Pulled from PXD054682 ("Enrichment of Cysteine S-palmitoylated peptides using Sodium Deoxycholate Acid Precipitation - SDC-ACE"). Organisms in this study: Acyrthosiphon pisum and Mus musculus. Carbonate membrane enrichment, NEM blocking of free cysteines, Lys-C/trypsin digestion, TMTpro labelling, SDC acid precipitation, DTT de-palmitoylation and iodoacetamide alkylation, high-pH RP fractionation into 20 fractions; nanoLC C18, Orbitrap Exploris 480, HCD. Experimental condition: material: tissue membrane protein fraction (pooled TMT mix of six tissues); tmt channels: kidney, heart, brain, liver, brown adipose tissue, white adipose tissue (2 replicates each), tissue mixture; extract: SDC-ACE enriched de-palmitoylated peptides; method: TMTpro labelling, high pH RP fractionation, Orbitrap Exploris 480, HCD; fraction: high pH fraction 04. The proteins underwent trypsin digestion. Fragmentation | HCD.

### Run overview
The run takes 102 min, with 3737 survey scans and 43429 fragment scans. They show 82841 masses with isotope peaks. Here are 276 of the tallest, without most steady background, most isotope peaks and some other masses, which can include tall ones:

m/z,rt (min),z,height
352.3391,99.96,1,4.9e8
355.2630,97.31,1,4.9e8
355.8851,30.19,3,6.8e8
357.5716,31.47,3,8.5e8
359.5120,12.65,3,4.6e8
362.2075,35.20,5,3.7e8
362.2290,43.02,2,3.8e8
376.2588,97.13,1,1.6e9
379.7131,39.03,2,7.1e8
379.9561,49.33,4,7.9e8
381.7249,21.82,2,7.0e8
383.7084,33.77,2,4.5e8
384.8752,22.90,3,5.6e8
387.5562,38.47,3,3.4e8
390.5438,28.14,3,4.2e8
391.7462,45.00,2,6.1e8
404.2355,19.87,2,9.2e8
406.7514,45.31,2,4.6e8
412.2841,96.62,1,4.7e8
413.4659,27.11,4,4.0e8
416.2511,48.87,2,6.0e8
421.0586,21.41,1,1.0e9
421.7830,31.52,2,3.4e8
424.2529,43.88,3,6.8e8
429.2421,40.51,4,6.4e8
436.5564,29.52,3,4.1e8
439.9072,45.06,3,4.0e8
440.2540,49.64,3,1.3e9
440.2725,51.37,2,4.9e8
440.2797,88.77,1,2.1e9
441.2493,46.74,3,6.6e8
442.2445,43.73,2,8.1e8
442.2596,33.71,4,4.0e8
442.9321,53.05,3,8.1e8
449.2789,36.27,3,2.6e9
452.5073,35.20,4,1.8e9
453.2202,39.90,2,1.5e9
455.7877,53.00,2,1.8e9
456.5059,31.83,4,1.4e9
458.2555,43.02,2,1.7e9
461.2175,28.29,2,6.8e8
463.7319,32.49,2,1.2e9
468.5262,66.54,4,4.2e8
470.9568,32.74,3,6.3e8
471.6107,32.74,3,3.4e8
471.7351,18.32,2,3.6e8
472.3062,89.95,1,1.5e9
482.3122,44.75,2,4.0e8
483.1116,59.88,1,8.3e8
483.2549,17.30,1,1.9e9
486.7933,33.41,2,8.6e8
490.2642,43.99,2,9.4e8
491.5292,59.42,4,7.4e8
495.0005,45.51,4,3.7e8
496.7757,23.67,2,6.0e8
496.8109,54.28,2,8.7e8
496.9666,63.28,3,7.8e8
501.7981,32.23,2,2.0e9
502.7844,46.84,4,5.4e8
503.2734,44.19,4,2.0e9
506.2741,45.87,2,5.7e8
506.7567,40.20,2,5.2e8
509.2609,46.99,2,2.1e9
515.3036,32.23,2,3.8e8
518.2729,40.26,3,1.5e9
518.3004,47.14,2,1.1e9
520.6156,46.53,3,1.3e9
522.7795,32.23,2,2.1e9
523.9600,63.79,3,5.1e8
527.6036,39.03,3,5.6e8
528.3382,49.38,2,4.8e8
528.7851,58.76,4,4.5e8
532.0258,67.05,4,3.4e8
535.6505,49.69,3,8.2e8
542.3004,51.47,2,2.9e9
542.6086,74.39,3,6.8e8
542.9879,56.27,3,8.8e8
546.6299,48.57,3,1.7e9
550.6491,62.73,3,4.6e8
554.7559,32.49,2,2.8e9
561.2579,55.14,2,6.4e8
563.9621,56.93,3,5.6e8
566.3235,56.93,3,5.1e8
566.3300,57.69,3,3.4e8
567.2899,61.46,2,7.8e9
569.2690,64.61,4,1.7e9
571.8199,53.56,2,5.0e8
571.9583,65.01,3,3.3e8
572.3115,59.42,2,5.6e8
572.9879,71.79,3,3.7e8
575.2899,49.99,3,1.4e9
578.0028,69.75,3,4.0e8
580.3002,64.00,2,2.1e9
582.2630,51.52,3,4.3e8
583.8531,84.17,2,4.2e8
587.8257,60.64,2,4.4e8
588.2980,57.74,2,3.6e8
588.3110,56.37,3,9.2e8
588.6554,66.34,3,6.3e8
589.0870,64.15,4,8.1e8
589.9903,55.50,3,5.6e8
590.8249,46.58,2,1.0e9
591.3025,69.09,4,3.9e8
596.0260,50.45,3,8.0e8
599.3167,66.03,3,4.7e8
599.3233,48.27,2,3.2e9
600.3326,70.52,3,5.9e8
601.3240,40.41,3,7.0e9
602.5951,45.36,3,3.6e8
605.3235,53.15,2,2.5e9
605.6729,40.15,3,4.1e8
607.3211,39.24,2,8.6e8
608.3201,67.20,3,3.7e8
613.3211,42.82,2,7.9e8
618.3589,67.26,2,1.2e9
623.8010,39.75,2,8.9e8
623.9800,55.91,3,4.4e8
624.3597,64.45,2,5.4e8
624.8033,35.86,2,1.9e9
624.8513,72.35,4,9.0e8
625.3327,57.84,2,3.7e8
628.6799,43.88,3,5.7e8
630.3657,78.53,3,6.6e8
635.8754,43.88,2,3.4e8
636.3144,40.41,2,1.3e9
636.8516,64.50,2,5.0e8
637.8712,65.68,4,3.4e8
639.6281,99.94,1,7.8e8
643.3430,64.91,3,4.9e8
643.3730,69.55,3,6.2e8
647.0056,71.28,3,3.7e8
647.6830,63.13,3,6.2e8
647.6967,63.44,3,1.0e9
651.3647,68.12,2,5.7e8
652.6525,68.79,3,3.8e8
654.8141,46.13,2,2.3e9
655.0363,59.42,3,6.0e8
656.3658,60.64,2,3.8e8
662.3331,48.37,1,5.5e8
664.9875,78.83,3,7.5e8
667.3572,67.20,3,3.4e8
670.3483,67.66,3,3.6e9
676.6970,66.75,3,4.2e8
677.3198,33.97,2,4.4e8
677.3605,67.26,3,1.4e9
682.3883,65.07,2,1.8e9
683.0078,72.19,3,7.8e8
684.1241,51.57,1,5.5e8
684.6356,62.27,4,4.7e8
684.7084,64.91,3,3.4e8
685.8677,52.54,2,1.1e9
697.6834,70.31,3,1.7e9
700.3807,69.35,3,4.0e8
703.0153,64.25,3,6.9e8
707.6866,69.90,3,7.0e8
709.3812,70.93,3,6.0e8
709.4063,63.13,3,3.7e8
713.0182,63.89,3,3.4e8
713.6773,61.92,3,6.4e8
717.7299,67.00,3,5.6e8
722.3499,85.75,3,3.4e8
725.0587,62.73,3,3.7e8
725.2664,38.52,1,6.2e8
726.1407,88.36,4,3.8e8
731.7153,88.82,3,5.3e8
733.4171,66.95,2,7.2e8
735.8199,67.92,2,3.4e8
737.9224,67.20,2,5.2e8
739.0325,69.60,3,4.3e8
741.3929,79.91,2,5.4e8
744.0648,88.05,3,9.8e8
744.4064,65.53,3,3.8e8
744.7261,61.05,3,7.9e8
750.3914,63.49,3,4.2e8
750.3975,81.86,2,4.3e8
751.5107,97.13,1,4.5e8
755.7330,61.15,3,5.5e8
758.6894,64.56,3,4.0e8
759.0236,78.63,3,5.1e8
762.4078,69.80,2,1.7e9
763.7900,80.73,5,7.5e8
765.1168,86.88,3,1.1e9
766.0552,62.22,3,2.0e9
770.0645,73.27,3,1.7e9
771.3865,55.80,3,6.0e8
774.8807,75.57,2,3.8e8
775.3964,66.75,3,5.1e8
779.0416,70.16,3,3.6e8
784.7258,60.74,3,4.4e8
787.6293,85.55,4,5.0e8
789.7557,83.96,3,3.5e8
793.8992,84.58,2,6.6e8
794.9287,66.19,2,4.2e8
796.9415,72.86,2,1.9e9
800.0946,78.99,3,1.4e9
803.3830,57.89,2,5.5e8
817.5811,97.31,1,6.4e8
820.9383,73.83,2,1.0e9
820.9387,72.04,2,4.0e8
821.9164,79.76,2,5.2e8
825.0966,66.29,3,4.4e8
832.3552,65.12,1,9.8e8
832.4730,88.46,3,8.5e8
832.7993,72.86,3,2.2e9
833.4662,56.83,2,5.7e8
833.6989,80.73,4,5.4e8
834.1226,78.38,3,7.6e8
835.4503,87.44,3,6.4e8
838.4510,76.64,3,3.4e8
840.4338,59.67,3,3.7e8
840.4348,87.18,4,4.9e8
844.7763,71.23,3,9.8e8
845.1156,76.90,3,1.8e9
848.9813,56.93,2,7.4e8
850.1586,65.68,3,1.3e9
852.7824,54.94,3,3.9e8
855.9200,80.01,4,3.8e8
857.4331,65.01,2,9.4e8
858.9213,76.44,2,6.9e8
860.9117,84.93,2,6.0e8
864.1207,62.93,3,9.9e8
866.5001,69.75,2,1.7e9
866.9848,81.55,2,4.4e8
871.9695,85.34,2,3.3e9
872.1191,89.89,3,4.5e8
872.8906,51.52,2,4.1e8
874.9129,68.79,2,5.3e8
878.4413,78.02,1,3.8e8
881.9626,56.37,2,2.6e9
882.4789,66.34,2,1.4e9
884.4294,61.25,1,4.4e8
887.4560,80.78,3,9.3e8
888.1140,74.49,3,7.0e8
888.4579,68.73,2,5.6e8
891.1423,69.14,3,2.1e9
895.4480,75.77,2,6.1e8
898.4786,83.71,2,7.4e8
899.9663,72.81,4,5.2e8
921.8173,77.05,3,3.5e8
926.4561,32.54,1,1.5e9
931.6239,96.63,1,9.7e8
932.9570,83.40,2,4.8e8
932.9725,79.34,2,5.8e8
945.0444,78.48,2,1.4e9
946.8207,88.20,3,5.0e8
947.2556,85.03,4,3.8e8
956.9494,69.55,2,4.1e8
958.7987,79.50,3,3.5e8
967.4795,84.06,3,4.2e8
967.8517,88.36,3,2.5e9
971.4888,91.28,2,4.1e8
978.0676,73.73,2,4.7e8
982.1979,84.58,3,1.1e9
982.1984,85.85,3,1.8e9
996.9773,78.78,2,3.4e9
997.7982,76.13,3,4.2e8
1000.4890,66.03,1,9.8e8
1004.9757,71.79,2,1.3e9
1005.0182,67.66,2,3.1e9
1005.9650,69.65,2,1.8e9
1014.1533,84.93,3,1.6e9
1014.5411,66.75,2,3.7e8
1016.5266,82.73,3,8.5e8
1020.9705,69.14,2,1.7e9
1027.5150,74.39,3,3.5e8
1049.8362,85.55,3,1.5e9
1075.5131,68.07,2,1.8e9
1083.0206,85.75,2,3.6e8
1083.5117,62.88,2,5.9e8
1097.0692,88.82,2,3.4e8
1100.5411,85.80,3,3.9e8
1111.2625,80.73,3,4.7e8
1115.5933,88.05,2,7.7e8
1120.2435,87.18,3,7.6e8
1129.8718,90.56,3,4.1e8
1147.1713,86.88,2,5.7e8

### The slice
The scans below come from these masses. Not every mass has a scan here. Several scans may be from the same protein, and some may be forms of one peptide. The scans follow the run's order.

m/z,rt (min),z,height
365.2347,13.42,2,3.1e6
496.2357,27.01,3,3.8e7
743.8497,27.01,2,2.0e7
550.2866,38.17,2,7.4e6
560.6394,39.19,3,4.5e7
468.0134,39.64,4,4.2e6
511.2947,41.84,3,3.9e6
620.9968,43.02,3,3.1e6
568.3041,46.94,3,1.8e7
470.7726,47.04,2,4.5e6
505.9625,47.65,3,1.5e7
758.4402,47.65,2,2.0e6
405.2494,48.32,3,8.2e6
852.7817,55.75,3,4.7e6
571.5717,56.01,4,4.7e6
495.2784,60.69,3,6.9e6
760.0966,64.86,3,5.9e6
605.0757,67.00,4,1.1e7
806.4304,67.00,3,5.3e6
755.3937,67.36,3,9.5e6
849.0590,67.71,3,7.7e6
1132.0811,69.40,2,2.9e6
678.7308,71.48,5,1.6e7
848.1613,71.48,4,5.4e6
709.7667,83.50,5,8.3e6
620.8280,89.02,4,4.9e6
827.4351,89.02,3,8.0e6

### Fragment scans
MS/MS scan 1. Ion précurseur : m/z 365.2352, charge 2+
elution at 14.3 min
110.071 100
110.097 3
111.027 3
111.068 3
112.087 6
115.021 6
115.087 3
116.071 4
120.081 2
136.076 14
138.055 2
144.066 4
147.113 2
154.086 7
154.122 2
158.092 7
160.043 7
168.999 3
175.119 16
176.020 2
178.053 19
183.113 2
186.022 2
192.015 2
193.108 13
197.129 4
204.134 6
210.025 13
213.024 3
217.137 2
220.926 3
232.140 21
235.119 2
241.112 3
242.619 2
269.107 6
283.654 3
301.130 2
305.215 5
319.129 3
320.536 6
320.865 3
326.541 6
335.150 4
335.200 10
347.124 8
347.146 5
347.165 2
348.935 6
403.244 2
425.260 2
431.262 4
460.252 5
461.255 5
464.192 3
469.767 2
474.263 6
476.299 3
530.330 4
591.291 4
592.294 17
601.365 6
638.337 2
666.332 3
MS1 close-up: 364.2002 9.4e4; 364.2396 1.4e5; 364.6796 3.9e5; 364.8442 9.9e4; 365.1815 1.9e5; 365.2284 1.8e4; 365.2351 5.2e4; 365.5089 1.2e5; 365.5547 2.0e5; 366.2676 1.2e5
Ion assignments: -
Suggested sequence: no reliable match

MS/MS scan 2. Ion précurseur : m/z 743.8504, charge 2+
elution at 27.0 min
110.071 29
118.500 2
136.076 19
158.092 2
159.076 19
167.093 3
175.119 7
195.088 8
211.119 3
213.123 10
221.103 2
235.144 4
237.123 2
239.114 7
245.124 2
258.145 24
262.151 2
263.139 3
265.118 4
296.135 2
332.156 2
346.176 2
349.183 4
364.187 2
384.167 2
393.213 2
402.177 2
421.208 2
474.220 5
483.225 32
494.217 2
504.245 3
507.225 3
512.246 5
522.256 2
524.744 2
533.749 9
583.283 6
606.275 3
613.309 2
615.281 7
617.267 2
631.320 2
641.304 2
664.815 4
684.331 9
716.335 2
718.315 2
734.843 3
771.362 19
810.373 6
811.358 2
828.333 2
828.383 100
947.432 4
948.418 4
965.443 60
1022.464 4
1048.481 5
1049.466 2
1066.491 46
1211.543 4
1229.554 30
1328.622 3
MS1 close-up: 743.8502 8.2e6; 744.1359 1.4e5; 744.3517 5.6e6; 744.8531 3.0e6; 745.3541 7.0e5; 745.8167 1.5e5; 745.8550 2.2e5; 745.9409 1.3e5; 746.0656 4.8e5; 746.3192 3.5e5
Ion assignments: 110.07 Imm-H | 136.08 Imm-Y | 158.09 y1-NH3 | 159.08 b2 | 167.09 int. HG-CO | 175.12 y1 | 195.09 int. HG | 211.12 int. TH-CO | 221.10 int. TH-H2O | 235.14 int. VY-CO | 237.12 int. YT-CO | 239.11 int. TH | 245.12 y2-NH3 | 258.15 b3 | 262.15 y2 | 263.14 int. VY | 265.12 int. YT | 296.14 int. THG | 332.16 y3-NH3 | 346.18 int. VYT-H2O | 349.18 y3 | 364.19 int. VYT | 384.17 int. YTH-H2O | 393.21 a4 | 402.18 int. YTH | 421.21 b4 | 474.22 y9-H2O++ | 483.23 y9++ | 504.25 b5-H2O | 512.25 y4 | 522.26 b5 | 524.74 y10-H2O++ | 533.75 y10++ | 583.28 y5 | 606.28 y11-H2O++ | 615.28 y11++ | 641.30 b6-H2O | 664.82 y12++ | 684.33 y6 | 716.34 b7 | 734.84 parent-H2O++ | 771.36 y7 | 810.37 y8-H2O | 811.36 y8-NH3 | 828.38 y8 | 947.43 y9-H2O | 948.42 y9-NH3 | 965.44 y9 | 1048.48 y10-H2O | 1049.47 y10-NH3 | 1066.49 y10 | 1211.54 y11-H2O | 1229.55 y11 | 1328.62 y12
Suggested sequence: SAVYTHGSTAYSSR [0.99]
From: Myomesin-1 (Myom1, Q62234)

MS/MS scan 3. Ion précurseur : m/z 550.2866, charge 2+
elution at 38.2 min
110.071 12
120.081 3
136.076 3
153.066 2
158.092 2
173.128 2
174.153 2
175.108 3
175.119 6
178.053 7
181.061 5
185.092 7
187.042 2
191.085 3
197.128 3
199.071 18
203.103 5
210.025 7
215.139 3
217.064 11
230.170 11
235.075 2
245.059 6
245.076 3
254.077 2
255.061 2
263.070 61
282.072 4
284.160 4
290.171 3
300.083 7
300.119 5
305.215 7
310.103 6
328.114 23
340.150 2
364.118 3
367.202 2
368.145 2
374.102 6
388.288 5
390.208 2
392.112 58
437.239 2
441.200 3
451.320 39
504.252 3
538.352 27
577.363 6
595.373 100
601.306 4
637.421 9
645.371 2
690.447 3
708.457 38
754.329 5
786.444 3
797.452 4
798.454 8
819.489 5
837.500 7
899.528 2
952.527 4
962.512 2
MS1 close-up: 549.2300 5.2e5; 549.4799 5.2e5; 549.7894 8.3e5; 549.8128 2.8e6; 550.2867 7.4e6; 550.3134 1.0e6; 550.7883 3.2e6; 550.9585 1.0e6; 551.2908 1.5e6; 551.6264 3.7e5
Ion assignments: 199.07 b2-CH4SO | 235.08 a2 | 245.06 b2-H2O | 245.08 int. DE | 263.07 b2 | 305.22 whole tag | 328.11 b3-CH4SO | 364.12 a3 | 374.10 b3-H2O | 392.11 b3 | 441.20 b4-CH4SO | 451.32 y1 | 538.35 y2 | 577.36 y3-H2O | 595.37 y3 | 690.45 y4-H2O | 708.46 y4 | 819.49 y5-H2O | 837.50 y5 | 952.53 y6
Suggested sequence: M(ox)DELGSK(tmtpro) [0.99]
From: Claudin-11 (Cldn11, Q60771)

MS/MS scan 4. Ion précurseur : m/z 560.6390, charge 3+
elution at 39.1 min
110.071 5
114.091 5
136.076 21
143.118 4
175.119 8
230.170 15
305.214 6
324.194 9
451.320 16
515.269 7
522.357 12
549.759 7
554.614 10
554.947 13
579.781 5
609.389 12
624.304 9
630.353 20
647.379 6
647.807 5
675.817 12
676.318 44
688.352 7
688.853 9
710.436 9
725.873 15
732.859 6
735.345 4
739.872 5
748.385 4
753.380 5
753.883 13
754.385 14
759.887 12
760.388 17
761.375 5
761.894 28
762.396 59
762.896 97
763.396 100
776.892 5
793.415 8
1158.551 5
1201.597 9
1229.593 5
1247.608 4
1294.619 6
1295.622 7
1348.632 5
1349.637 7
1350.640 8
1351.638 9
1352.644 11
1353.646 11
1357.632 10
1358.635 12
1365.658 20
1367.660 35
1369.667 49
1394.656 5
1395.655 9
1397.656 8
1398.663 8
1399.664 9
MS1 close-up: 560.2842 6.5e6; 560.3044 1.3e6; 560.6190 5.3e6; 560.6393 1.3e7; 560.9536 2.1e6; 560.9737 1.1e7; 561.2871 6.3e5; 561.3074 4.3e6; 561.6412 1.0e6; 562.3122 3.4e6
Ion assignments: 136.08 Imm-Y | 305.21 whole tag | 324.19 b3++ | 451.32 y1 | 522.36 y2 | 579.78 b7++ | 609.39 y3 | 630.35 b3-NH3 | 647.38 b3 | 710.44 y4 | 793.42 b4-NH3 | 1158.55 b7 | 1201.60 a8 | 1229.59 b8
Suggested sequence: (tmtpro)-ARDYC(cam)TSAK(tmtpro) [0.90]
From: COP9 signalosome complex subunit 1 (Gps1, Q99LD4)

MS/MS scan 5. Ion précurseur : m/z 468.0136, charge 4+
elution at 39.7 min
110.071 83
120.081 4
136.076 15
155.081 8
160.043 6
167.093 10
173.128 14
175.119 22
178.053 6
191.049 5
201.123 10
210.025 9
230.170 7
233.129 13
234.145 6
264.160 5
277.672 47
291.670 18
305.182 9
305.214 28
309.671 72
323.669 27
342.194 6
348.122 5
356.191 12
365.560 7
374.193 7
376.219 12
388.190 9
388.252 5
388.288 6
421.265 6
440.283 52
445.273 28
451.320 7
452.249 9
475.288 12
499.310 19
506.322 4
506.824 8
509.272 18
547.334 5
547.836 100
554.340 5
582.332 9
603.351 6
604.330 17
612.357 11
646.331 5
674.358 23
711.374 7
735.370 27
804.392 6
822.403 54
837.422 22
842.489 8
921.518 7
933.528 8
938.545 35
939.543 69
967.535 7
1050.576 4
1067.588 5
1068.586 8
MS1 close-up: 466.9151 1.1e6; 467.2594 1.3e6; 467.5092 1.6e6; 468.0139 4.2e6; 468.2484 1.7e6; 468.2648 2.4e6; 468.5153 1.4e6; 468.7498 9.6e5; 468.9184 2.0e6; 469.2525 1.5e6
Ion assignments: 110.07 Imm-H | 136.08 Imm-Y | 175.12 y1 | 305.21 whole tag | 323.67 b3++ | 365.56 y7+++ | 388.19 b4++ | 421.27 y4++ | 445.27 b2-CH4SO | 452.25 b1 | 499.31 y6++ | 509.27 b2 | 547.84 y7++ | 582.33 b3-CH4SO | 603.35 y8-H2O++ | 612.36 y8++ | 646.33 b3 | 711.37 b4-CH4SO
Suggested sequence: (tmtpro)-M(ox)GHEPGVAK(tmtpro)YR [0.99]
From: Claudin-11 (Cldn11, Q60771)

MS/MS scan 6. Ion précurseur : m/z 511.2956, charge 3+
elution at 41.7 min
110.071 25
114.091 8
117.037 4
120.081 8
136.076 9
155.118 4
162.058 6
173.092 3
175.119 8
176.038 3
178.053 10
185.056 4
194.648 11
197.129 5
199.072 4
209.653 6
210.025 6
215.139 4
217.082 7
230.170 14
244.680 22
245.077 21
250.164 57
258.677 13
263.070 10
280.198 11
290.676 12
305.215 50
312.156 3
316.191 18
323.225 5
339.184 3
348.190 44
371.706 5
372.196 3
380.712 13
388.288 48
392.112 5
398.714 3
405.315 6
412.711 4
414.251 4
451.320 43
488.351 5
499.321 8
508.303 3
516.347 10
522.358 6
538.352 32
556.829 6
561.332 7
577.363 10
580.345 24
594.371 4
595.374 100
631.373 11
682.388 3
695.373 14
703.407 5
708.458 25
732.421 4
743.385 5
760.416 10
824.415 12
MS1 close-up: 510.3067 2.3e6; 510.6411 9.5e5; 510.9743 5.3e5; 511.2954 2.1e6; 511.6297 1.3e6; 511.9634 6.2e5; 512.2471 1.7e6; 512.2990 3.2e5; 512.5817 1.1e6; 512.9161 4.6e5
Compared with scan 3, the neutral mass is about 432.31 Da heavier. The peaks in common include scan 3's y1, y2, y3 and y4. Moved by the same mass: that scan's b2 to 695.37 (b3 here), b3 to 824.42 (b4 here).
Ion assignments: 290.68 b2++ | 305.22 whole tag | 339.18 b3-H2O++ | 348.19 b3++ | 392.11 int. M(ox)DE | 405.32 a1 | 412.71 b4++ | 451.32 y1 | 516.35 b2-CH4SO | 538.35 y2 | 577.36 y3-H2O | 580.35 b2 | 595.37 y3 | 631.37 b3-CH4SO | 695.37 b3 | 708.46 y4 | 760.42 b4-CH4SO | 824.42 b4
Suggested sequence: K(tmtpro)M(ox)DELGSK(tmtpro) [0.60]; alternatively (tmtpro)-KM(ox)DELGSK(tmtpro) [0.15]
Too few site-determining ions to place the modification firmly.
From: Claudin-11 (Cldn11, Q60771), if the peptide is right

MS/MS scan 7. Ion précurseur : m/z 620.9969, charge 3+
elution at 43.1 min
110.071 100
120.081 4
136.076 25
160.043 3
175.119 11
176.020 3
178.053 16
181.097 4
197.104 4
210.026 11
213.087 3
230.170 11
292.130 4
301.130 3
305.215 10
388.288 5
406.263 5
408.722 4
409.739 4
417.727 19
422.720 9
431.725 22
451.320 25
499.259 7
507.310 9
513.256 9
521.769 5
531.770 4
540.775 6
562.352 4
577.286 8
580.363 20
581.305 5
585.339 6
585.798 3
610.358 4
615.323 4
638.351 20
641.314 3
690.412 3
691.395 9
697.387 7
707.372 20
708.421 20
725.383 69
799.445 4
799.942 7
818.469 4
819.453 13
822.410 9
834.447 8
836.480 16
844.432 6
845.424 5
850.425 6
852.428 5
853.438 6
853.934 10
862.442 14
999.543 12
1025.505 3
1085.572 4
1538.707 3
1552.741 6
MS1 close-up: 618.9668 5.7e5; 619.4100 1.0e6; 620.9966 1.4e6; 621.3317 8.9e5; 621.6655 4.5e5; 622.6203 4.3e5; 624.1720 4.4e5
Ion assignments: 110.07 Imm-H | 136.08 Imm-Y | 292.13 int. YQ | 301.13 int. HY | 305.22 whole tag | 406.26 b1 | 409.74 y4-H2O++ | 422.72 b5-H2O++ | 431.73 b5++ | 451.32 y1 | 507.31 b2 | 513.26 b6++ | 562.35 y2-H2O | 577.29 b7++ | 580.36 y2 | 610.36 a3 | 615.32 parent-NH3+++ | 638.35 b3 | 641.31 b8++ | 690.41 y3-H2O | 691.40 y3-NH3 | 697.39 a4 | 707.37 b4-H2O | 708.42 y3 | 725.38 b4 | 818.47 y4-H2O | 819.45 y4-NH3 | 834.45 a5 | 836.48 y4 | 844.43 b5-H2O | 862.44 b5 | 999.54 y5 | 1025.51 b6
Suggested sequence: (tmtpro)-TTMSHYQQEK(tmtpro) [0.99]
From: Myomesin-1 (Myom1, Q62234)

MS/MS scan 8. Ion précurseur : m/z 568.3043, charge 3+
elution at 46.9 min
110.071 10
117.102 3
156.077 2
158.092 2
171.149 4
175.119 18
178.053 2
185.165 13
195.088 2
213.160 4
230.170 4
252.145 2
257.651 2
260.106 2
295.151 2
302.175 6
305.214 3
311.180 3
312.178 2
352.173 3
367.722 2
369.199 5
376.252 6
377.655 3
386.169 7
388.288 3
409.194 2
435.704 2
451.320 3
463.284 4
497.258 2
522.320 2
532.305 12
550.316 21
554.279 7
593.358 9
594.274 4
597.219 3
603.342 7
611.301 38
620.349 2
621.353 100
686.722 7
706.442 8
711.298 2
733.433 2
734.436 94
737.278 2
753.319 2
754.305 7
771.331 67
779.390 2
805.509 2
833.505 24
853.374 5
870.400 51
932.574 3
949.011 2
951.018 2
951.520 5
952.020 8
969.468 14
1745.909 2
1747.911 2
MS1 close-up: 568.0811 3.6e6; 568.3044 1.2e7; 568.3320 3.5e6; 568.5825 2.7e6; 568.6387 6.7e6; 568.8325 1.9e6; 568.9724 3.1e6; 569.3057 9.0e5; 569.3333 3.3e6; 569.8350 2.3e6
Ion assignments: 110.07 Imm-H | 158.09 y1-NH3 | 175.12 y1 | 185.17 int. LV-CO | 195.09 int. GH | 213.16 int. LV | 260.11 int. VC(cam) | 295.15 y2-NH3 | 305.21 whole tag | 312.18 y2 | 352.17 y3-NH3 | 369.20 y3 | 376.25 b1 | 377.66 y7-NH3++ | 386.17 y7++ | 435.70 y8++ | 463.28 b2 | 497.26 y4 | 522.32 a3 | 532.31 b3-H2O | 550.32 b3 | 554.28 y5 | 593.36 a4 | 594.27 y6-NH3 | 603.34 b4-H2O | 611.30 y6 | 621.35 b4 | 706.44 a5 | 734.44 b5 | 754.31 y7-NH3 | 771.33 y7 | 805.51 a6 | 833.51 b6 | 853.37 y8-NH3 | 870.40 y8 | 932.57 b7 | 969.47 y9
Suggested sequence: (tmtpro)-ASSALVVC(cam)GGQGHR [0.99]
From: Rho guanine nucleotide exchange factor 10 (Arhgef10, Q8C033)

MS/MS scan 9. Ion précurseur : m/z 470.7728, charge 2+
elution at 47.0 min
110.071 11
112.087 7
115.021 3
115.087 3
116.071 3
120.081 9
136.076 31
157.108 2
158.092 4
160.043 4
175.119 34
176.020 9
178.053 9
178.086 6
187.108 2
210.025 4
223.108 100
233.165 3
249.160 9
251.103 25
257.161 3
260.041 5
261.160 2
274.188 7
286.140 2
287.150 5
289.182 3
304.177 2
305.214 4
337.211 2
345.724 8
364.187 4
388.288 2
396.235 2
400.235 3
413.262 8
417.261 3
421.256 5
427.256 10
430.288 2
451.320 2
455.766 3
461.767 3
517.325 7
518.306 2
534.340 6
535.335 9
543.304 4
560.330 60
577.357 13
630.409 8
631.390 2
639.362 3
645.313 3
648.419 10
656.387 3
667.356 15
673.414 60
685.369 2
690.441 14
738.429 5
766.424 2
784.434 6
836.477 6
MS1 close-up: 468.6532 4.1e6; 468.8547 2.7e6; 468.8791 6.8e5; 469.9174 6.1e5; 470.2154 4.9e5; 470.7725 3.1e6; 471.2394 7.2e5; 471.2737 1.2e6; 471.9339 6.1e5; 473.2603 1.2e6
Ion assignments: 112.09 Imm-R-NH3 | 120.08 Imm-F | 136.08 Imm-Y | 157.11 y1-H2O | 158.09 y1-NH3 | 175.12 y1 | 223.11 a2 | 233.17 int. IF-CO | 251.10 b2 | 257.16 y2-NH3 | 261.16 int. IF | 274.19 y2 | 289.18 y4++ | 304.18 int. FR | 337.21 y5-NH3++ | 345.72 y5++ | 364.19 b3 | 413.26 y3-NH3 | 417.26 int. IFR | 427.26 y6++ | 430.29 y3 | 461.77 parent-H2O++ | 560.33 y4-NH3 | 577.36 y4 | 639.36 a5 | 667.36 b5 | 673.41 y5-NH3 | 690.44 y5 | 738.43 a6 | 766.42 b6 | 836.48 y6-NH3
Suggested sequence: SYIFRVR [0.99]
From: Myomesin-1 (Myom1, Q62234)

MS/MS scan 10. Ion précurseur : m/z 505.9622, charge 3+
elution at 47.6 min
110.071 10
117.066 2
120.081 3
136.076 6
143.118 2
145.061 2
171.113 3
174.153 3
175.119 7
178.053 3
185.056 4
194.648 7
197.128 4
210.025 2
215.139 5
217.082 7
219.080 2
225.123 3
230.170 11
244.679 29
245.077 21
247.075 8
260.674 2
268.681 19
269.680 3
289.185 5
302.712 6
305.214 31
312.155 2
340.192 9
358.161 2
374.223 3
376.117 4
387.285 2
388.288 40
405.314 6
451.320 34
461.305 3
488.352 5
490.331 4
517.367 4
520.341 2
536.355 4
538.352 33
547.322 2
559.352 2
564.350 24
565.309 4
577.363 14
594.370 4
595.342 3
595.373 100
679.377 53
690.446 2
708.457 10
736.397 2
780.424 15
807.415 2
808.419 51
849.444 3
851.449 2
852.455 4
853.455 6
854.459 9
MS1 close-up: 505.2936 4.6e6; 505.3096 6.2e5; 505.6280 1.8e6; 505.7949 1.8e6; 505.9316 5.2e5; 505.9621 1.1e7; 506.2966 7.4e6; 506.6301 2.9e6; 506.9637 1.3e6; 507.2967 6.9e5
Against scan 3, the neutral mass is about 416.31 Da heavier. Recurring here: that scan's y1, y2, y3 and y4. Moved by the same mass: scan 3's b2 to 679.38 (b3 here), b3 to 808.42 (b4 here).
Ion assignments: 117.07 int. GS-CO | 143.12 int. LG-CO | 145.06 int. GS | 171.11 int. LG | 217.08 int. DE-CO | 219.08 int. MD-CO | 245.08 int. DE | 247.08 int. MD | 260.67 y2-H2O++ | 269.68 y2++ | 289.19 y3-H2O++ | 305.21 whole tag | 340.19 b3++ | 358.16 int. DEL | 376.12 int. MDE | 405.31 a1 | 451.32 y1 | 520.34 y2-H2O | 536.36 a2 | 538.35 y2 | 547.32 b2-NH3 | 564.35 b2 | 577.36 y3-H2O | 595.37 y3 | 679.38 b3 | 690.45 y4-H2O | 708.46 y4 | 780.42 a4 | 808.42 b4
Suggested sequence: K(tmtpro)MDELGSK(tmtpro) [0.85]
From: Claudin-11 (Cldn11, Q60771)

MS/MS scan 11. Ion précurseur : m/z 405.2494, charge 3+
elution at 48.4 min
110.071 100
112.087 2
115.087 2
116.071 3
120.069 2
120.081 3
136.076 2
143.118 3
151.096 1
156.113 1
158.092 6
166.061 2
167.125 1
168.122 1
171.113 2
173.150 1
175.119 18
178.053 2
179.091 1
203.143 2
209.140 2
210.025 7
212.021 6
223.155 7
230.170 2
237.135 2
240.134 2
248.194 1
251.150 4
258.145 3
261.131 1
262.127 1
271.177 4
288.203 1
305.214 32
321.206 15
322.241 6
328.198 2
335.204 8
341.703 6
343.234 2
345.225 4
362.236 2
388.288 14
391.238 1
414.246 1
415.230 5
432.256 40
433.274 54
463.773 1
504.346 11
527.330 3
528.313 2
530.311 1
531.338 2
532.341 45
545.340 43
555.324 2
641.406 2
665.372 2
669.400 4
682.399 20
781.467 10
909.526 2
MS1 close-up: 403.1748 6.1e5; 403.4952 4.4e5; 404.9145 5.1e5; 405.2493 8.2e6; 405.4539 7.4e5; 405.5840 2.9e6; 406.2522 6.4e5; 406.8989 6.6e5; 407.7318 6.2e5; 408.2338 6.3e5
Ion assignments: 110.07 Imm-H | 112.09 Imm-R-NH3 | 143.12 int. GI-CO | 158.09 y1-NH3 | 171.11 int. GI | 175.12 y1 | 209.14 int. VH-CO | 223.16 int. HI-CO | 237.14 int. VH | 240.13 int. ISG-H2O | 251.15 int. HI | 258.15 int. ISG | 271.18 y2-NH3 | 288.20 y2 | 305.21 whole tag | 328.20 y3-NH3 | 335.20 b3++ | 341.70 y6++ | 345.23 y3 | 391.24 y7++ | 414.25 y4-H2O | 415.23 y4-NH3 | 432.26 y4 | 433.27 b1 | 463.77 b6++ | 504.35 a2 | 527.33 y5-H2O | 528.31 y5-NH3 | 532.34 b2 | 545.34 y5 | 641.41 a3 | 665.37 y6-NH3 | 669.40 b3 | 682.40 y6 | 781.47 y7
Suggested sequence: (tmtpro)-QVHISGIR [0.99]
From: Myomesin-1 (Myom1, Q62234)

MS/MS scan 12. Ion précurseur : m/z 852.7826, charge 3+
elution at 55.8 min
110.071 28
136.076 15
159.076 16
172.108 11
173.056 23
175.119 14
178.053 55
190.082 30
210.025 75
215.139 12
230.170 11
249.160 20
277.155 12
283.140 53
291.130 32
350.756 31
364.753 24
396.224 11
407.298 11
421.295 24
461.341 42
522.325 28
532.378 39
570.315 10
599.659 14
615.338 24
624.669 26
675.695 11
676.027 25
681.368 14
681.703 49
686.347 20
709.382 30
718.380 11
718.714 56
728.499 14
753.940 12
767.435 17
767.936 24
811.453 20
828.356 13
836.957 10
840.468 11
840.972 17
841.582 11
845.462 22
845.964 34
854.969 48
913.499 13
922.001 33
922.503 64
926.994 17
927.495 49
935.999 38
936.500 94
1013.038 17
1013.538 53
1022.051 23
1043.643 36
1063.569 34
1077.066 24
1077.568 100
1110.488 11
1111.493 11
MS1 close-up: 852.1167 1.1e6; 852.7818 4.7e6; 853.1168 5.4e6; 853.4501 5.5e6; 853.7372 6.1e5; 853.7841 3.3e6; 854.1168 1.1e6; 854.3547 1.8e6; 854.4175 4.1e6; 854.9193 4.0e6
Ion assignments: -
Suggested sequence: no peptide assigned

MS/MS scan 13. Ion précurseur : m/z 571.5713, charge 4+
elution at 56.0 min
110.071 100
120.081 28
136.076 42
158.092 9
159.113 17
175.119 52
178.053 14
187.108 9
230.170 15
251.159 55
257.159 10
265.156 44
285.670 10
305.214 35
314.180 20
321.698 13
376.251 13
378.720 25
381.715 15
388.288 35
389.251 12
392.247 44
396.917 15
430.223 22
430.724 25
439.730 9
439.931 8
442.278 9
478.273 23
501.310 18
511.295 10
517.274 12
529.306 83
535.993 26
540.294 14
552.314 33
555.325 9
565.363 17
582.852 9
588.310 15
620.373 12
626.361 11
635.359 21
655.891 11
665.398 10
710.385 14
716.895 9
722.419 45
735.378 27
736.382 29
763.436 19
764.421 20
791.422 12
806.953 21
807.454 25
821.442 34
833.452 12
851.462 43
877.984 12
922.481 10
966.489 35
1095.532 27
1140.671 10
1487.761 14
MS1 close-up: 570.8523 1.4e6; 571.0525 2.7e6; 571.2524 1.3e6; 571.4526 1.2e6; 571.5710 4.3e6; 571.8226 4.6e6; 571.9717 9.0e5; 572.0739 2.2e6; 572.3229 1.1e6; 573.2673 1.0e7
Ion assignments: 110.07 Imm-H | 136.08 Imm-Y | 158.09 y1-NH3 | 175.12 y1 | 265.16 b2++ | 305.21 whole tag | 321.70 b3++ | 378.72 b4++ | 389.25 y3 | 392.25 b1 | 396.92 b5+++ | 439.93 b6+++ | 478.27 b7+++ | 501.31 a2 | 511.30 b2-H2O | 529.31 b2 | 540.29 b9+++ | 552.31 y4 | 665.40 y5 | 722.42 y6 | 764.42 y10++ | 791.42 int. NK(tmtpro)ED | 821.44 y11++ | 833.45 y7-H2O | 851.46 y7 | 877.98 y12++ | 966.49 y8 | 1095.53 y9
Suggested sequence: (tmtpro)-SHLNK(tmtpro)EDEGLYTIR [0.99]
From: Myomesin-1 (Myom1, Q62234)

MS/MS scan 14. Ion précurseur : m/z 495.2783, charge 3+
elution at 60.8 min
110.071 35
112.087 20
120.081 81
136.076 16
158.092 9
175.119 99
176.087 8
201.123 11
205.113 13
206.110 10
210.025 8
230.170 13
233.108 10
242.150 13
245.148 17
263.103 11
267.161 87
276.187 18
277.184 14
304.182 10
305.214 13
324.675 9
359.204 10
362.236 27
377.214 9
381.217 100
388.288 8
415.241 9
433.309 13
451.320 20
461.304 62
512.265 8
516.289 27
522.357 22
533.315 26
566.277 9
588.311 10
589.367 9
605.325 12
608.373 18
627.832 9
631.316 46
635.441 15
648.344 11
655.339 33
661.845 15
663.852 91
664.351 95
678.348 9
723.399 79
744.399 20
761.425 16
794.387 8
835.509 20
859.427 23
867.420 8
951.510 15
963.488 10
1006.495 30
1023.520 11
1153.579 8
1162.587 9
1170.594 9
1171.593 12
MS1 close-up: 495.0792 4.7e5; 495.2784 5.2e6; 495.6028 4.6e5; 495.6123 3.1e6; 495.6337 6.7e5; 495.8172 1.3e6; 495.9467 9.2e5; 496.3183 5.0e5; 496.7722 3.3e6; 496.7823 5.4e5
Ion assignments: 112.09 Imm-R-NH3 | 120.08 Imm-F | 158.09 y1-NH3 | 175.12 y1 | 263.10 int. FD | 267.16 y4++ | 305.21 whole tag | 324.68 y5++ | 359.20 int. TTR | 362.24 b1 | 381.22 y6++ | 415.24 y3-NH3 | 433.31 a2 | 461.30 b2 | 512.27 y8++ | 516.29 y4-NH3 | 533.32 y4 | 608.37 b3 | 631.32 y5-NH3 | 648.34 y5 | 723.40 b4 | 744.40 y6-NH3 | 761.43 y6 | 859.43 y7-NH3 | 951.51 b6 | 1006.50 y8-NH3 | 1023.52 y8
Suggested sequence: (tmtpro)-GVFDLDTTRR [0.99]
From: Probable imidazolonepropionase (Amdhd1, Q9DBA8)

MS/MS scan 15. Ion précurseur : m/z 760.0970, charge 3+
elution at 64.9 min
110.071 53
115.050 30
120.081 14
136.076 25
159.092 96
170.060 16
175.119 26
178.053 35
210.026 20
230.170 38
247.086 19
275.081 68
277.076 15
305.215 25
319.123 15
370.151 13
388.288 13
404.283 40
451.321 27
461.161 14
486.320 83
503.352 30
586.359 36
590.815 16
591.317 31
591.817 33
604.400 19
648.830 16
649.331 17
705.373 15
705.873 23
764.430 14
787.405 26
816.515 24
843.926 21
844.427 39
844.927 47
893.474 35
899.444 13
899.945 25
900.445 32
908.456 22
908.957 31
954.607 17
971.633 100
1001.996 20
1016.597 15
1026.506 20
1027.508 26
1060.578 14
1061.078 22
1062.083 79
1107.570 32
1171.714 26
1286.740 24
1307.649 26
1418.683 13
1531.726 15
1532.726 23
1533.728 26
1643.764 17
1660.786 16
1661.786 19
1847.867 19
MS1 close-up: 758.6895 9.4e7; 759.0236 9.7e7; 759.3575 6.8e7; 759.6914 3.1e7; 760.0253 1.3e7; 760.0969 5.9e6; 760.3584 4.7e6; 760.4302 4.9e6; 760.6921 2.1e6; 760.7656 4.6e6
Ion assignments: 175.12 y1 | 305.22 whole tag | 404.28 b1 | 486.32 y6++ | 503.35 b2 | 586.36 y8++ | 604.40 b3 | 764.43 b4 | 893.47 b5 | 954.61 y6-NH3 | 971.63 y6 | 1107.57 b7 | 1171.71 y8 | 1286.74 y9 | 1307.65 b9
Suggested sequence: (tmtpro)-VVTC(cam)EVDAEPPK(tmtpro)LGR [0.99]
From: Catechol O-methyltransferase domain-containing protein 1 (Comtd1, Q8BIG7)

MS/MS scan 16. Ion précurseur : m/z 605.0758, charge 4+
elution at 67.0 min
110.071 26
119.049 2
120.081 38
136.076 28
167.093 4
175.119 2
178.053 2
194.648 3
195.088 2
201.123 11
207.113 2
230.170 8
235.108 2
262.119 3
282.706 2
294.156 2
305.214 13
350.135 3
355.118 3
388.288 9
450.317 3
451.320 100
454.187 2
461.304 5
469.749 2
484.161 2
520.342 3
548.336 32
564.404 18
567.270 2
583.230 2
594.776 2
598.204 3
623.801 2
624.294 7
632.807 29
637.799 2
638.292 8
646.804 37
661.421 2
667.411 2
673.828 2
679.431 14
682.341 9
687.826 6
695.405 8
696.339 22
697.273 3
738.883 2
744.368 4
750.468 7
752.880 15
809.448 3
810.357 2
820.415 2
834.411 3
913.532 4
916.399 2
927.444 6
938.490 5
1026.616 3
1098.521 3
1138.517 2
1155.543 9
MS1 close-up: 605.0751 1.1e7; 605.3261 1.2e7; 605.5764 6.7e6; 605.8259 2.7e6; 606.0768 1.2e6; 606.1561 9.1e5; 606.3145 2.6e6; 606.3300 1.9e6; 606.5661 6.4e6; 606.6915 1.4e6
Ion assignments: 110.07 Imm-H | 120.08 Imm-F | 136.08 Imm-Y | 167.09 int. GH-CO | 195.09 int. GH | 207.11 int. YA-CO | 235.11 int. YA | 262.12 int. FN | 282.71 y2++ | 294.16 int. GHV | 305.21 whole tag | 350.14 int. YAD | 355.12 int. C(cam)GH | 451.32 y1 | 454.19 int. C(cam)GHV | 469.75 b5++ | 484.16 int. EC(cam)GH | 520.34 a2 | 548.34 b2 | 564.40 y2 | 637.80 b8-H2O++ | 638.29 b8-NH3++ | 646.80 b8++ | 661.42 y3-H2O | 667.41 a3 | 679.43 y3 | 687.83 b9-NH3++ | 695.41 b3 | 696.34 b9++ | 744.37 b10-NH3++ | 750.47 y4 | 752.88 b10++ | 809.45 b4 | 834.41 b11++ | 913.53 y5 | 927.44 b13++ | 938.49 b5 | 1026.62 y6 | 1098.52 b6 | 1138.52 b7-NH3 | 1155.54 b7
Suggested sequence: DK(tmtpro)FNEC(cam)GHVLYADIK(tmtpro) [0.99]
From: Heterogeneous nuclear ribonucleoprotein M (Hnrnpm, Q9D0E1)

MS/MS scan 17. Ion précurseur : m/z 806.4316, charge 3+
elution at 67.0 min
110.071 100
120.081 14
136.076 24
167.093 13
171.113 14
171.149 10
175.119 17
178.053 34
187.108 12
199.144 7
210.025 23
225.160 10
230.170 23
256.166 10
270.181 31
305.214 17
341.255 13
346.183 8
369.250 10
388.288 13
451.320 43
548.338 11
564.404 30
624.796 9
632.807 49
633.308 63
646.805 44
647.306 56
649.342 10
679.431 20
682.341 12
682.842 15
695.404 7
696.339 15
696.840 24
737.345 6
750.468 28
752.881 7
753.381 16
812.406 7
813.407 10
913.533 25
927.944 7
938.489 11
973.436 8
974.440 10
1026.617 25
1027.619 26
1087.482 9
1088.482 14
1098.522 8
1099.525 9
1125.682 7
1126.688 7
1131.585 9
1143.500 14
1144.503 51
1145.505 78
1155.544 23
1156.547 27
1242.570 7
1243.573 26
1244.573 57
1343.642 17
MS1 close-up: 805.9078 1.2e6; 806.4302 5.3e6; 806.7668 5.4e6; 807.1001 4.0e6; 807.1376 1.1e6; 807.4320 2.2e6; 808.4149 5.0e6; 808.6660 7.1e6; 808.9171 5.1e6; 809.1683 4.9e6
The same neutral mass as scan 16, in a different charge state and at about the same time. Recurring here: that scan's b9++, b10++, y1, y2, y3, y4, y5 and y6.
Ion assignments: 110.07 Imm-H | 120.08 Imm-F | 136.08 Imm-Y | 305.21 whole tag | 451.32 y1 | 548.34 b2 | 564.40 y2 | 646.81 b8++ | 647.31 b8++ isotope | 679.43 y3 | 695.40 b3 | 696.34 b9++ | 696.84 b9++ isotope | 750.47 y4 | 752.88 b10++ | 913.53 y5 | 938.49 b5 | 1026.62 y6 | 1027.62 y6 isotope | 1098.52 b6 | 1099.53 b6 isotope | 1125.68 y7 | 1126.69 y7 isotope | 1155.54 b7 | 1156.55 b7 isotope
Suggested sequence: DK(tmtpro)FNEC(cam)GHVLYADIK(tmtpro) [0.99]
From: Heterogeneous nuclear ribonucleoprotein M (Hnrnpm, Q9D0E1)

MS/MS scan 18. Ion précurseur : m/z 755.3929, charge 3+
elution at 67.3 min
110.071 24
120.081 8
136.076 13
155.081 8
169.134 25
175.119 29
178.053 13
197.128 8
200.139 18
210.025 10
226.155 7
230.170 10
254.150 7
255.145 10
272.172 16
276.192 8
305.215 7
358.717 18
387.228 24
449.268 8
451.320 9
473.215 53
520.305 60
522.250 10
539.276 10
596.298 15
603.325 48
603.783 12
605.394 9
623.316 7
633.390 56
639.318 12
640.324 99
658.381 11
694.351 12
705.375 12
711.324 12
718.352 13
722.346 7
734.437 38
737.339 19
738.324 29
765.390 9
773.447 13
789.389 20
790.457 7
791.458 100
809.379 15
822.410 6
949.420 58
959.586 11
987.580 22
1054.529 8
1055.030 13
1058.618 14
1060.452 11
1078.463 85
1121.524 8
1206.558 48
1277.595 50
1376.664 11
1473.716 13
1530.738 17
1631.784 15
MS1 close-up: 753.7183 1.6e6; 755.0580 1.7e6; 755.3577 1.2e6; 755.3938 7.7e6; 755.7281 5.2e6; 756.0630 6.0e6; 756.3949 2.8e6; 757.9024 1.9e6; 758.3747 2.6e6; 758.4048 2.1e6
Ion assignments: -
Suggested sequence: no peptide assigned

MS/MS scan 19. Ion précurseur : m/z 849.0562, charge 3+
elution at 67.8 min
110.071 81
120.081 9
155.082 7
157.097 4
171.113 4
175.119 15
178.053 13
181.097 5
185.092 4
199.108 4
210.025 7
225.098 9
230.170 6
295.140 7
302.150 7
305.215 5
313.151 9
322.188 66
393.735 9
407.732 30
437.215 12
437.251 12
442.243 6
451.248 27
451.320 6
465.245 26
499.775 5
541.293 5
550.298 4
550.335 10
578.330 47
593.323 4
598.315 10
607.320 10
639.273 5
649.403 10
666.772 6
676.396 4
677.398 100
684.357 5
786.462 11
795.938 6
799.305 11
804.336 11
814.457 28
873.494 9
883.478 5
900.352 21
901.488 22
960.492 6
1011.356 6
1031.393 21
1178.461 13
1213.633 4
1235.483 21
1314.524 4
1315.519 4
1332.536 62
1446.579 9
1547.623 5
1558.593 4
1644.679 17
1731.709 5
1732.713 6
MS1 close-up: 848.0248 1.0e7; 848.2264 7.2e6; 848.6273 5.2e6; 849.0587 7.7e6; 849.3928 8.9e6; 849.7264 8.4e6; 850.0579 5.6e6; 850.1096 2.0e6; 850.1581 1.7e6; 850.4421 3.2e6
Ion assignments: 110.07 Imm-H | 120.08 Imm-F | 155.08 int. PG | 157.10 int. SP-CO | 171.11 int. PT-CO | 175.12 y1 | 181.10 int. PT-H2O | 185.09 int. SP | 199.11 int. PT | 225.10 int. HS | 295.14 int. PTN-H2O | 302.15 int. PGF | 305.22 whole tag | 313.15 int. PTN | 322.19 y2 | 407.73 b4++ | 437.22 y3 | 437.25 a1 | 442.24 b5-H2O++ | 451.25 b5++ | 465.25 b1 | 499.78 b6++ | 541.29 b7-H2O++ | 550.30 b7++ | 550.34 a2 | 578.33 b2 | 598.32 b8-H2O++ | 607.32 b8++ | 639.27 y5 | 649.40 a3 | 666.77 y11++ | 677.40 b3 | 684.36 b10++ | 786.46 a4 | 799.31 y6 | 814.46 b4 | 873.49 a5 | 883.48 b5-H2O | 900.35 y7 | 901.49 b5 | 1031.39 y8 | 1178.46 y9 | 1213.63 b8 | 1235.48 y10 | 1314.52 y11-H2O | 1315.52 y11-NH3 | 1332.54 y11 | 1446.58 y12 | 1547.62 y13 | 1644.68 y14 | 1731.71 y15 | 1732.71 y15 isotope
Suggested sequence: (tmtpro)-C(cam)IVHSPTNPGFMTC(cam)SDDFR [0.99]
From: Cleavage stimulation factor subunit 1 (Cstf1, Q99LC2)

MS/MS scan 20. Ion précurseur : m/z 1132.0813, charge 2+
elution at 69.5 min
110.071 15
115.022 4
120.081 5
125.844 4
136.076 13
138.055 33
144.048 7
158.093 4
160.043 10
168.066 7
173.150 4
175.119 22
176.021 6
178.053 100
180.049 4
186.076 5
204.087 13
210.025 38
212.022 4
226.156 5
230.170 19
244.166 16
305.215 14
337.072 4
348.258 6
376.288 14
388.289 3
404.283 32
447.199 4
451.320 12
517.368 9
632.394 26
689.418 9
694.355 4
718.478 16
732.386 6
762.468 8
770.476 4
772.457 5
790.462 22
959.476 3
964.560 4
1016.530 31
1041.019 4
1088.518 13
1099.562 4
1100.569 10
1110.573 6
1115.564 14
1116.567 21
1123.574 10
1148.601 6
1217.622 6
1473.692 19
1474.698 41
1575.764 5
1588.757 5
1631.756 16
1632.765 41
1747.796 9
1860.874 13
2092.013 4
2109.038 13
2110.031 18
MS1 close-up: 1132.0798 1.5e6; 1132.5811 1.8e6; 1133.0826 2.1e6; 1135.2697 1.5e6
Ion assignments: 158.09 y1-NH3 | 175.12 y1 | 305.22 whole tag | 376.29 a1 | 404.28 b1 | 517.37 b2 | 632.39 b3 | 689.42 b4 | 732.39 y7 | 762.47 a5 | 772.46 b5-H2O | 790.46 b5 | 1115.56 y11 | 1123.57 parent-NH3++ | 1148.60 b8 | 1473.69 y14 | 1631.76 y16
Suggested sequence: (tmtpro)-VLDGTPC(cam)TPGTQGLC(cam)VAGR [0.90]
From: ADAMTS-like 5 (Adamtsl5, D3Z689)

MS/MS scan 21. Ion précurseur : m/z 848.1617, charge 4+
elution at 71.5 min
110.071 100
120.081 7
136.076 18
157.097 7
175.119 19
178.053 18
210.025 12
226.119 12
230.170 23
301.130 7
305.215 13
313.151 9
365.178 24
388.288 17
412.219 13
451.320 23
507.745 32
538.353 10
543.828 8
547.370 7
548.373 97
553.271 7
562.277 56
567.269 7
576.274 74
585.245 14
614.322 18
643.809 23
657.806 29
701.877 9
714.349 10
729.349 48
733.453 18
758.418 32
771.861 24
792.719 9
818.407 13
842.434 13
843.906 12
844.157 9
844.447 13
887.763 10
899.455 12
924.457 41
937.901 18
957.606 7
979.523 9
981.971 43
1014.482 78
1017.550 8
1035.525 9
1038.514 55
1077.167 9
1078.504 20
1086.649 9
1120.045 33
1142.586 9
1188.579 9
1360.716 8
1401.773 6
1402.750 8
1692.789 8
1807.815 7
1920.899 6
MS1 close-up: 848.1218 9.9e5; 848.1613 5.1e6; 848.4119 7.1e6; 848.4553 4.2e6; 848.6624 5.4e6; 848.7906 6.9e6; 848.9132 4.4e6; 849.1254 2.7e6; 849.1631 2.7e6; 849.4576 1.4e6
Ion assignments: 110.07 Imm-H | 136.08 Imm-Y | 175.12 y1 | 301.13 int. HY | 305.22 whole tag | 365.18 b4++ | 507.75 b7++ | 567.27 b8-H2O++ | 576.27 b8++ | 585.25 y4 | 614.32 b3 | 657.81 b9++ | 701.88 y9++ | 714.35 b10++ | 729.35 b4 | 758.42 y10++ | 771.86 b11++ | 792.72 y17+++ | 842.43 b5 | 843.91 parent-NH3++++ | 844.16 parent-NH3++++ isotope | 844.45 y12++ | 887.76 y20+++ | 899.46 b6 | 924.46 y13++ | 937.90 b14++ | 981.97 y14++ | 1014.48 b7 | 1017.55 y5 | 1038.51 y15++ | 1120.05 y16++ | 1188.58 y17++ | 1402.75 y9
Suggested sequence: (tmtpro)-GHDDLGDHYLDC(cam)GDLSNALK(tmtpro)C(cam)YSR [0.99]
From: COP9 signalosome complex subunit 1 (Gps1, Q99LD4)

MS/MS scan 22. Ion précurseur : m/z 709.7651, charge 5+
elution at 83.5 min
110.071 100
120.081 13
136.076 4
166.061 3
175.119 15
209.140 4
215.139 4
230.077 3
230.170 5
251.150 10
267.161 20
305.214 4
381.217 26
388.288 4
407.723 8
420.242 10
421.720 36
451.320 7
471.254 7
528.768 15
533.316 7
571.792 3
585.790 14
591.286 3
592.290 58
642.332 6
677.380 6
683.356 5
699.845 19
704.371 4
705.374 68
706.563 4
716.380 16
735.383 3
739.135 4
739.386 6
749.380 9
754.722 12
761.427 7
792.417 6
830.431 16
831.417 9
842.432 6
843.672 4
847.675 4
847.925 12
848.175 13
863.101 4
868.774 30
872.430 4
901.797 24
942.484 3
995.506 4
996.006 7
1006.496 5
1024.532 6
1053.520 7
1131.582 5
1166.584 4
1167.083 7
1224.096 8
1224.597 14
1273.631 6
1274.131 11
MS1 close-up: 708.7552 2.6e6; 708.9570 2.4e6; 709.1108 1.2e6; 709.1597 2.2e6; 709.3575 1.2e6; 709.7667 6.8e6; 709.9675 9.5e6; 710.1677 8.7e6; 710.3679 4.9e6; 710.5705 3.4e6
Compared with scan 14, this peptide measures about 2060.98 Da heavier. The peaks in common include scan 14's y1, y4, y4++, y6 and y6++.
Ion assignments: 110.07 Imm-H | 120.08 Imm-F | 175.12 y1 | 230.08 int. DN | 251.15 int. LH | 267.16 y4++ | 305.21 whole tag | 381.22 y6++ | 420.24 b1 | 421.72 b5++ | 471.25 b6++ | 528.77 b7++ | 533.32 y4 | 585.79 b8++ | 592.29 b3 | 642.33 b9++ | 677.38 a4 | 683.36 y14+++ | 699.85 b10++ | 705.37 b4 | 716.38 y15+++ | 749.38 b11++ | 754.72 y16+++ | 761.43 y6 | 792.42 y17+++ | 830.43 y18+++ | 842.43 b5 | 868.77 y19+++ | 901.80 y20+++ | 942.48 y13-NH3++ | 1006.50 y8-NH3 | 1024.53 y14++ | 1131.58 y16++
Suggested sequence: (tmtpro)-N(deam)GDLHVDNIDVFC(cam)EK(tmtpro)GVFDLDTTRR [0.99]
From: Probable imidazolonepropionase (Amdhd1, Q9DBA8)

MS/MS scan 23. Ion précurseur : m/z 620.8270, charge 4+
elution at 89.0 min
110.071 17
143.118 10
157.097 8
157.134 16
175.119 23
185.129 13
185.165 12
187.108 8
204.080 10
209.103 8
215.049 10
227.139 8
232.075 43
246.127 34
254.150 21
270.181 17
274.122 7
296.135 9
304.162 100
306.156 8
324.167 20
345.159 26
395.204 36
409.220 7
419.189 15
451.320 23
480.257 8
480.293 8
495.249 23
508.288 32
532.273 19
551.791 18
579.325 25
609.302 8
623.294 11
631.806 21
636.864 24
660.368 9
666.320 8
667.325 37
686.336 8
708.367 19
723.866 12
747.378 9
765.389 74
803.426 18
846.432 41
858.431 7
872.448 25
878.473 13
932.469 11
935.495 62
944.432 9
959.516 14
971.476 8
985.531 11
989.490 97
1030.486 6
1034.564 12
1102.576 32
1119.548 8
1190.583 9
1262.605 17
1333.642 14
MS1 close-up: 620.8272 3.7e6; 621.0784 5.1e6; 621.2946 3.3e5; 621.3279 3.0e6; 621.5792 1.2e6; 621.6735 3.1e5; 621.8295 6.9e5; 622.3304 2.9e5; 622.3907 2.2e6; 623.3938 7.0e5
Ion assignments: 110.07 Imm-H | 175.12 y1 | 246.13 y4++ | 306.16 y2 | 480.26 y8++ | 666.32 y12++ | 723.87 b10-H2O++ | 803.43 y7 | 959.52 y8 | 1034.56 b6-H2O
Suggested sequence: (tmtpro)-HWVDPLPDAEGRQIAANMR [0.90]
From: ATP-dependent RNA helicase DHX8 (Dhx8, A2A4P0)

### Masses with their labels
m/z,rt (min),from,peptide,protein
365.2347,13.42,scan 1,not assigned,-
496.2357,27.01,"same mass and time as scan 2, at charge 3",SAVYTHGSTAYSSR,Myom1
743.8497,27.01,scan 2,SAVYTHGSTAYSSR,Myom1
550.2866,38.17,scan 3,M(ox)DELGSK(tmtpro),Cldn11
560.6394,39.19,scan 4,(tmtpro)-ARDYC(cam)TSAK(tmtpro),Gps1
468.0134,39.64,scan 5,(tmtpro)-M(ox)GHEPGVAK(tmtpro)YR,Cldn11
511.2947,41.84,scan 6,K(tmtpro)M(ox)DELGSK(tmtpro) (uncertain),"Cldn11, if the peptide is right"
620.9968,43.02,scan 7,(tmtpro)-TTMSHYQQEK(tmtpro),Myom1
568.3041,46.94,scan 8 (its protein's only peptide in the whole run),(tmtpro)-ASSALVVC(cam)GGQGHR,Arhgef10 (rests on one peptide)
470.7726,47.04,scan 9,SYIFRVR,Myom1
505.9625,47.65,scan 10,K(tmtpro)MDELGSK(tmtpro),Cldn11
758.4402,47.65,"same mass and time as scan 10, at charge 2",K(tmtpro)MDELGSK(tmtpro),Cldn11
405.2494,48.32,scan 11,(tmtpro)-QVHISGIR,Myom1
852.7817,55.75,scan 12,not assigned,-
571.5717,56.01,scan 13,(tmtpro)-SHLNK(tmtpro)EDEGLYTIR,Myom1
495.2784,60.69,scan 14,(tmtpro)-GVFDLDTTRR,Amdhd1
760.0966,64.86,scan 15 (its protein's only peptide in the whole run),(tmtpro)-VVTC(cam)EVDAEPPK(tmtpro)LGR,Comtd1 (rests on one peptide)
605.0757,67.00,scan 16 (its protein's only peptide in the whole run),DK(tmtpro)FNEC(cam)GHVLYADIK(tmtpro),Hnrnpm (rests on one peptide)
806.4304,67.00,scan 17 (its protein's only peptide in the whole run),DK(tmtpro)FNEC(cam)GHVLYADIK(tmtpro),Hnrnpm (rests on one peptide)
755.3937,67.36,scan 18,not assigned,-
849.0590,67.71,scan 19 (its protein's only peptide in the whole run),(tmtpro)-C(cam)IVHSPTNPGFMTC(cam)SDDFR,Cstf1 (rests on one peptide)
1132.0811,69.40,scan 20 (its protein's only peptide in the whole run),(tmtpro)-VLDGTPC(cam)TPGTQGLC(cam)VAGR,Adamtsl5 (rests on one peptide)
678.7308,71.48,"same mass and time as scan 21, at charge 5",(tmtpro)-GHDDLGDHYLDC(cam)GDLSNALK(tmtpro)C(cam)YSR,Gps1
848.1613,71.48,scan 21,(tmtpro)-GHDDLGDHYLDC(cam)GDLSNALK(tmtpro)C(cam)YSR,Gps1
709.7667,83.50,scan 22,(tmtpro)-N(deam)GDLHVDNIDVFC(cam)EK(tmtpro)GVFDLDTTRR,Amdhd1
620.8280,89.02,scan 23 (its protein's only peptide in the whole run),(tmtpro)-HWVDPLPDAEGRQIAANMR,Dhx8 (rests on one peptide)
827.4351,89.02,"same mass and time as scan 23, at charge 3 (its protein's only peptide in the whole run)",(tmtpro)-HWVDPLPDAEGRQIAANMR,Dhx8 (rests on one peptide)

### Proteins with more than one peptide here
- Scans 2, 7, 9, 11 and 13: 5 peptides of Myomesin-1 (Myom1, Q62234). These scans cover residues 24-33, 36-49, 156-163, 450-463 and 559-565 of its 1667 residues.
- Scans 3, 5 and 10: 3 peptides of Claudin-11 (Cldn11, Q60771). These scans cover residues 43-50 and 108-118 of its 207 residues. Scan 6 may belong here too.
- Scans 4 and 21: 2 peptides of COP9 signalosome complex subunit 1 (Gps1, Q99LD4). These scans cover residues 144-176 of its 471 residues.
- Scans 14 and 22: 2 peptides of Probable imidazolonepropionase (Amdhd1, Q9DBA8). These scans cover residues 221-245 of its 426 residues.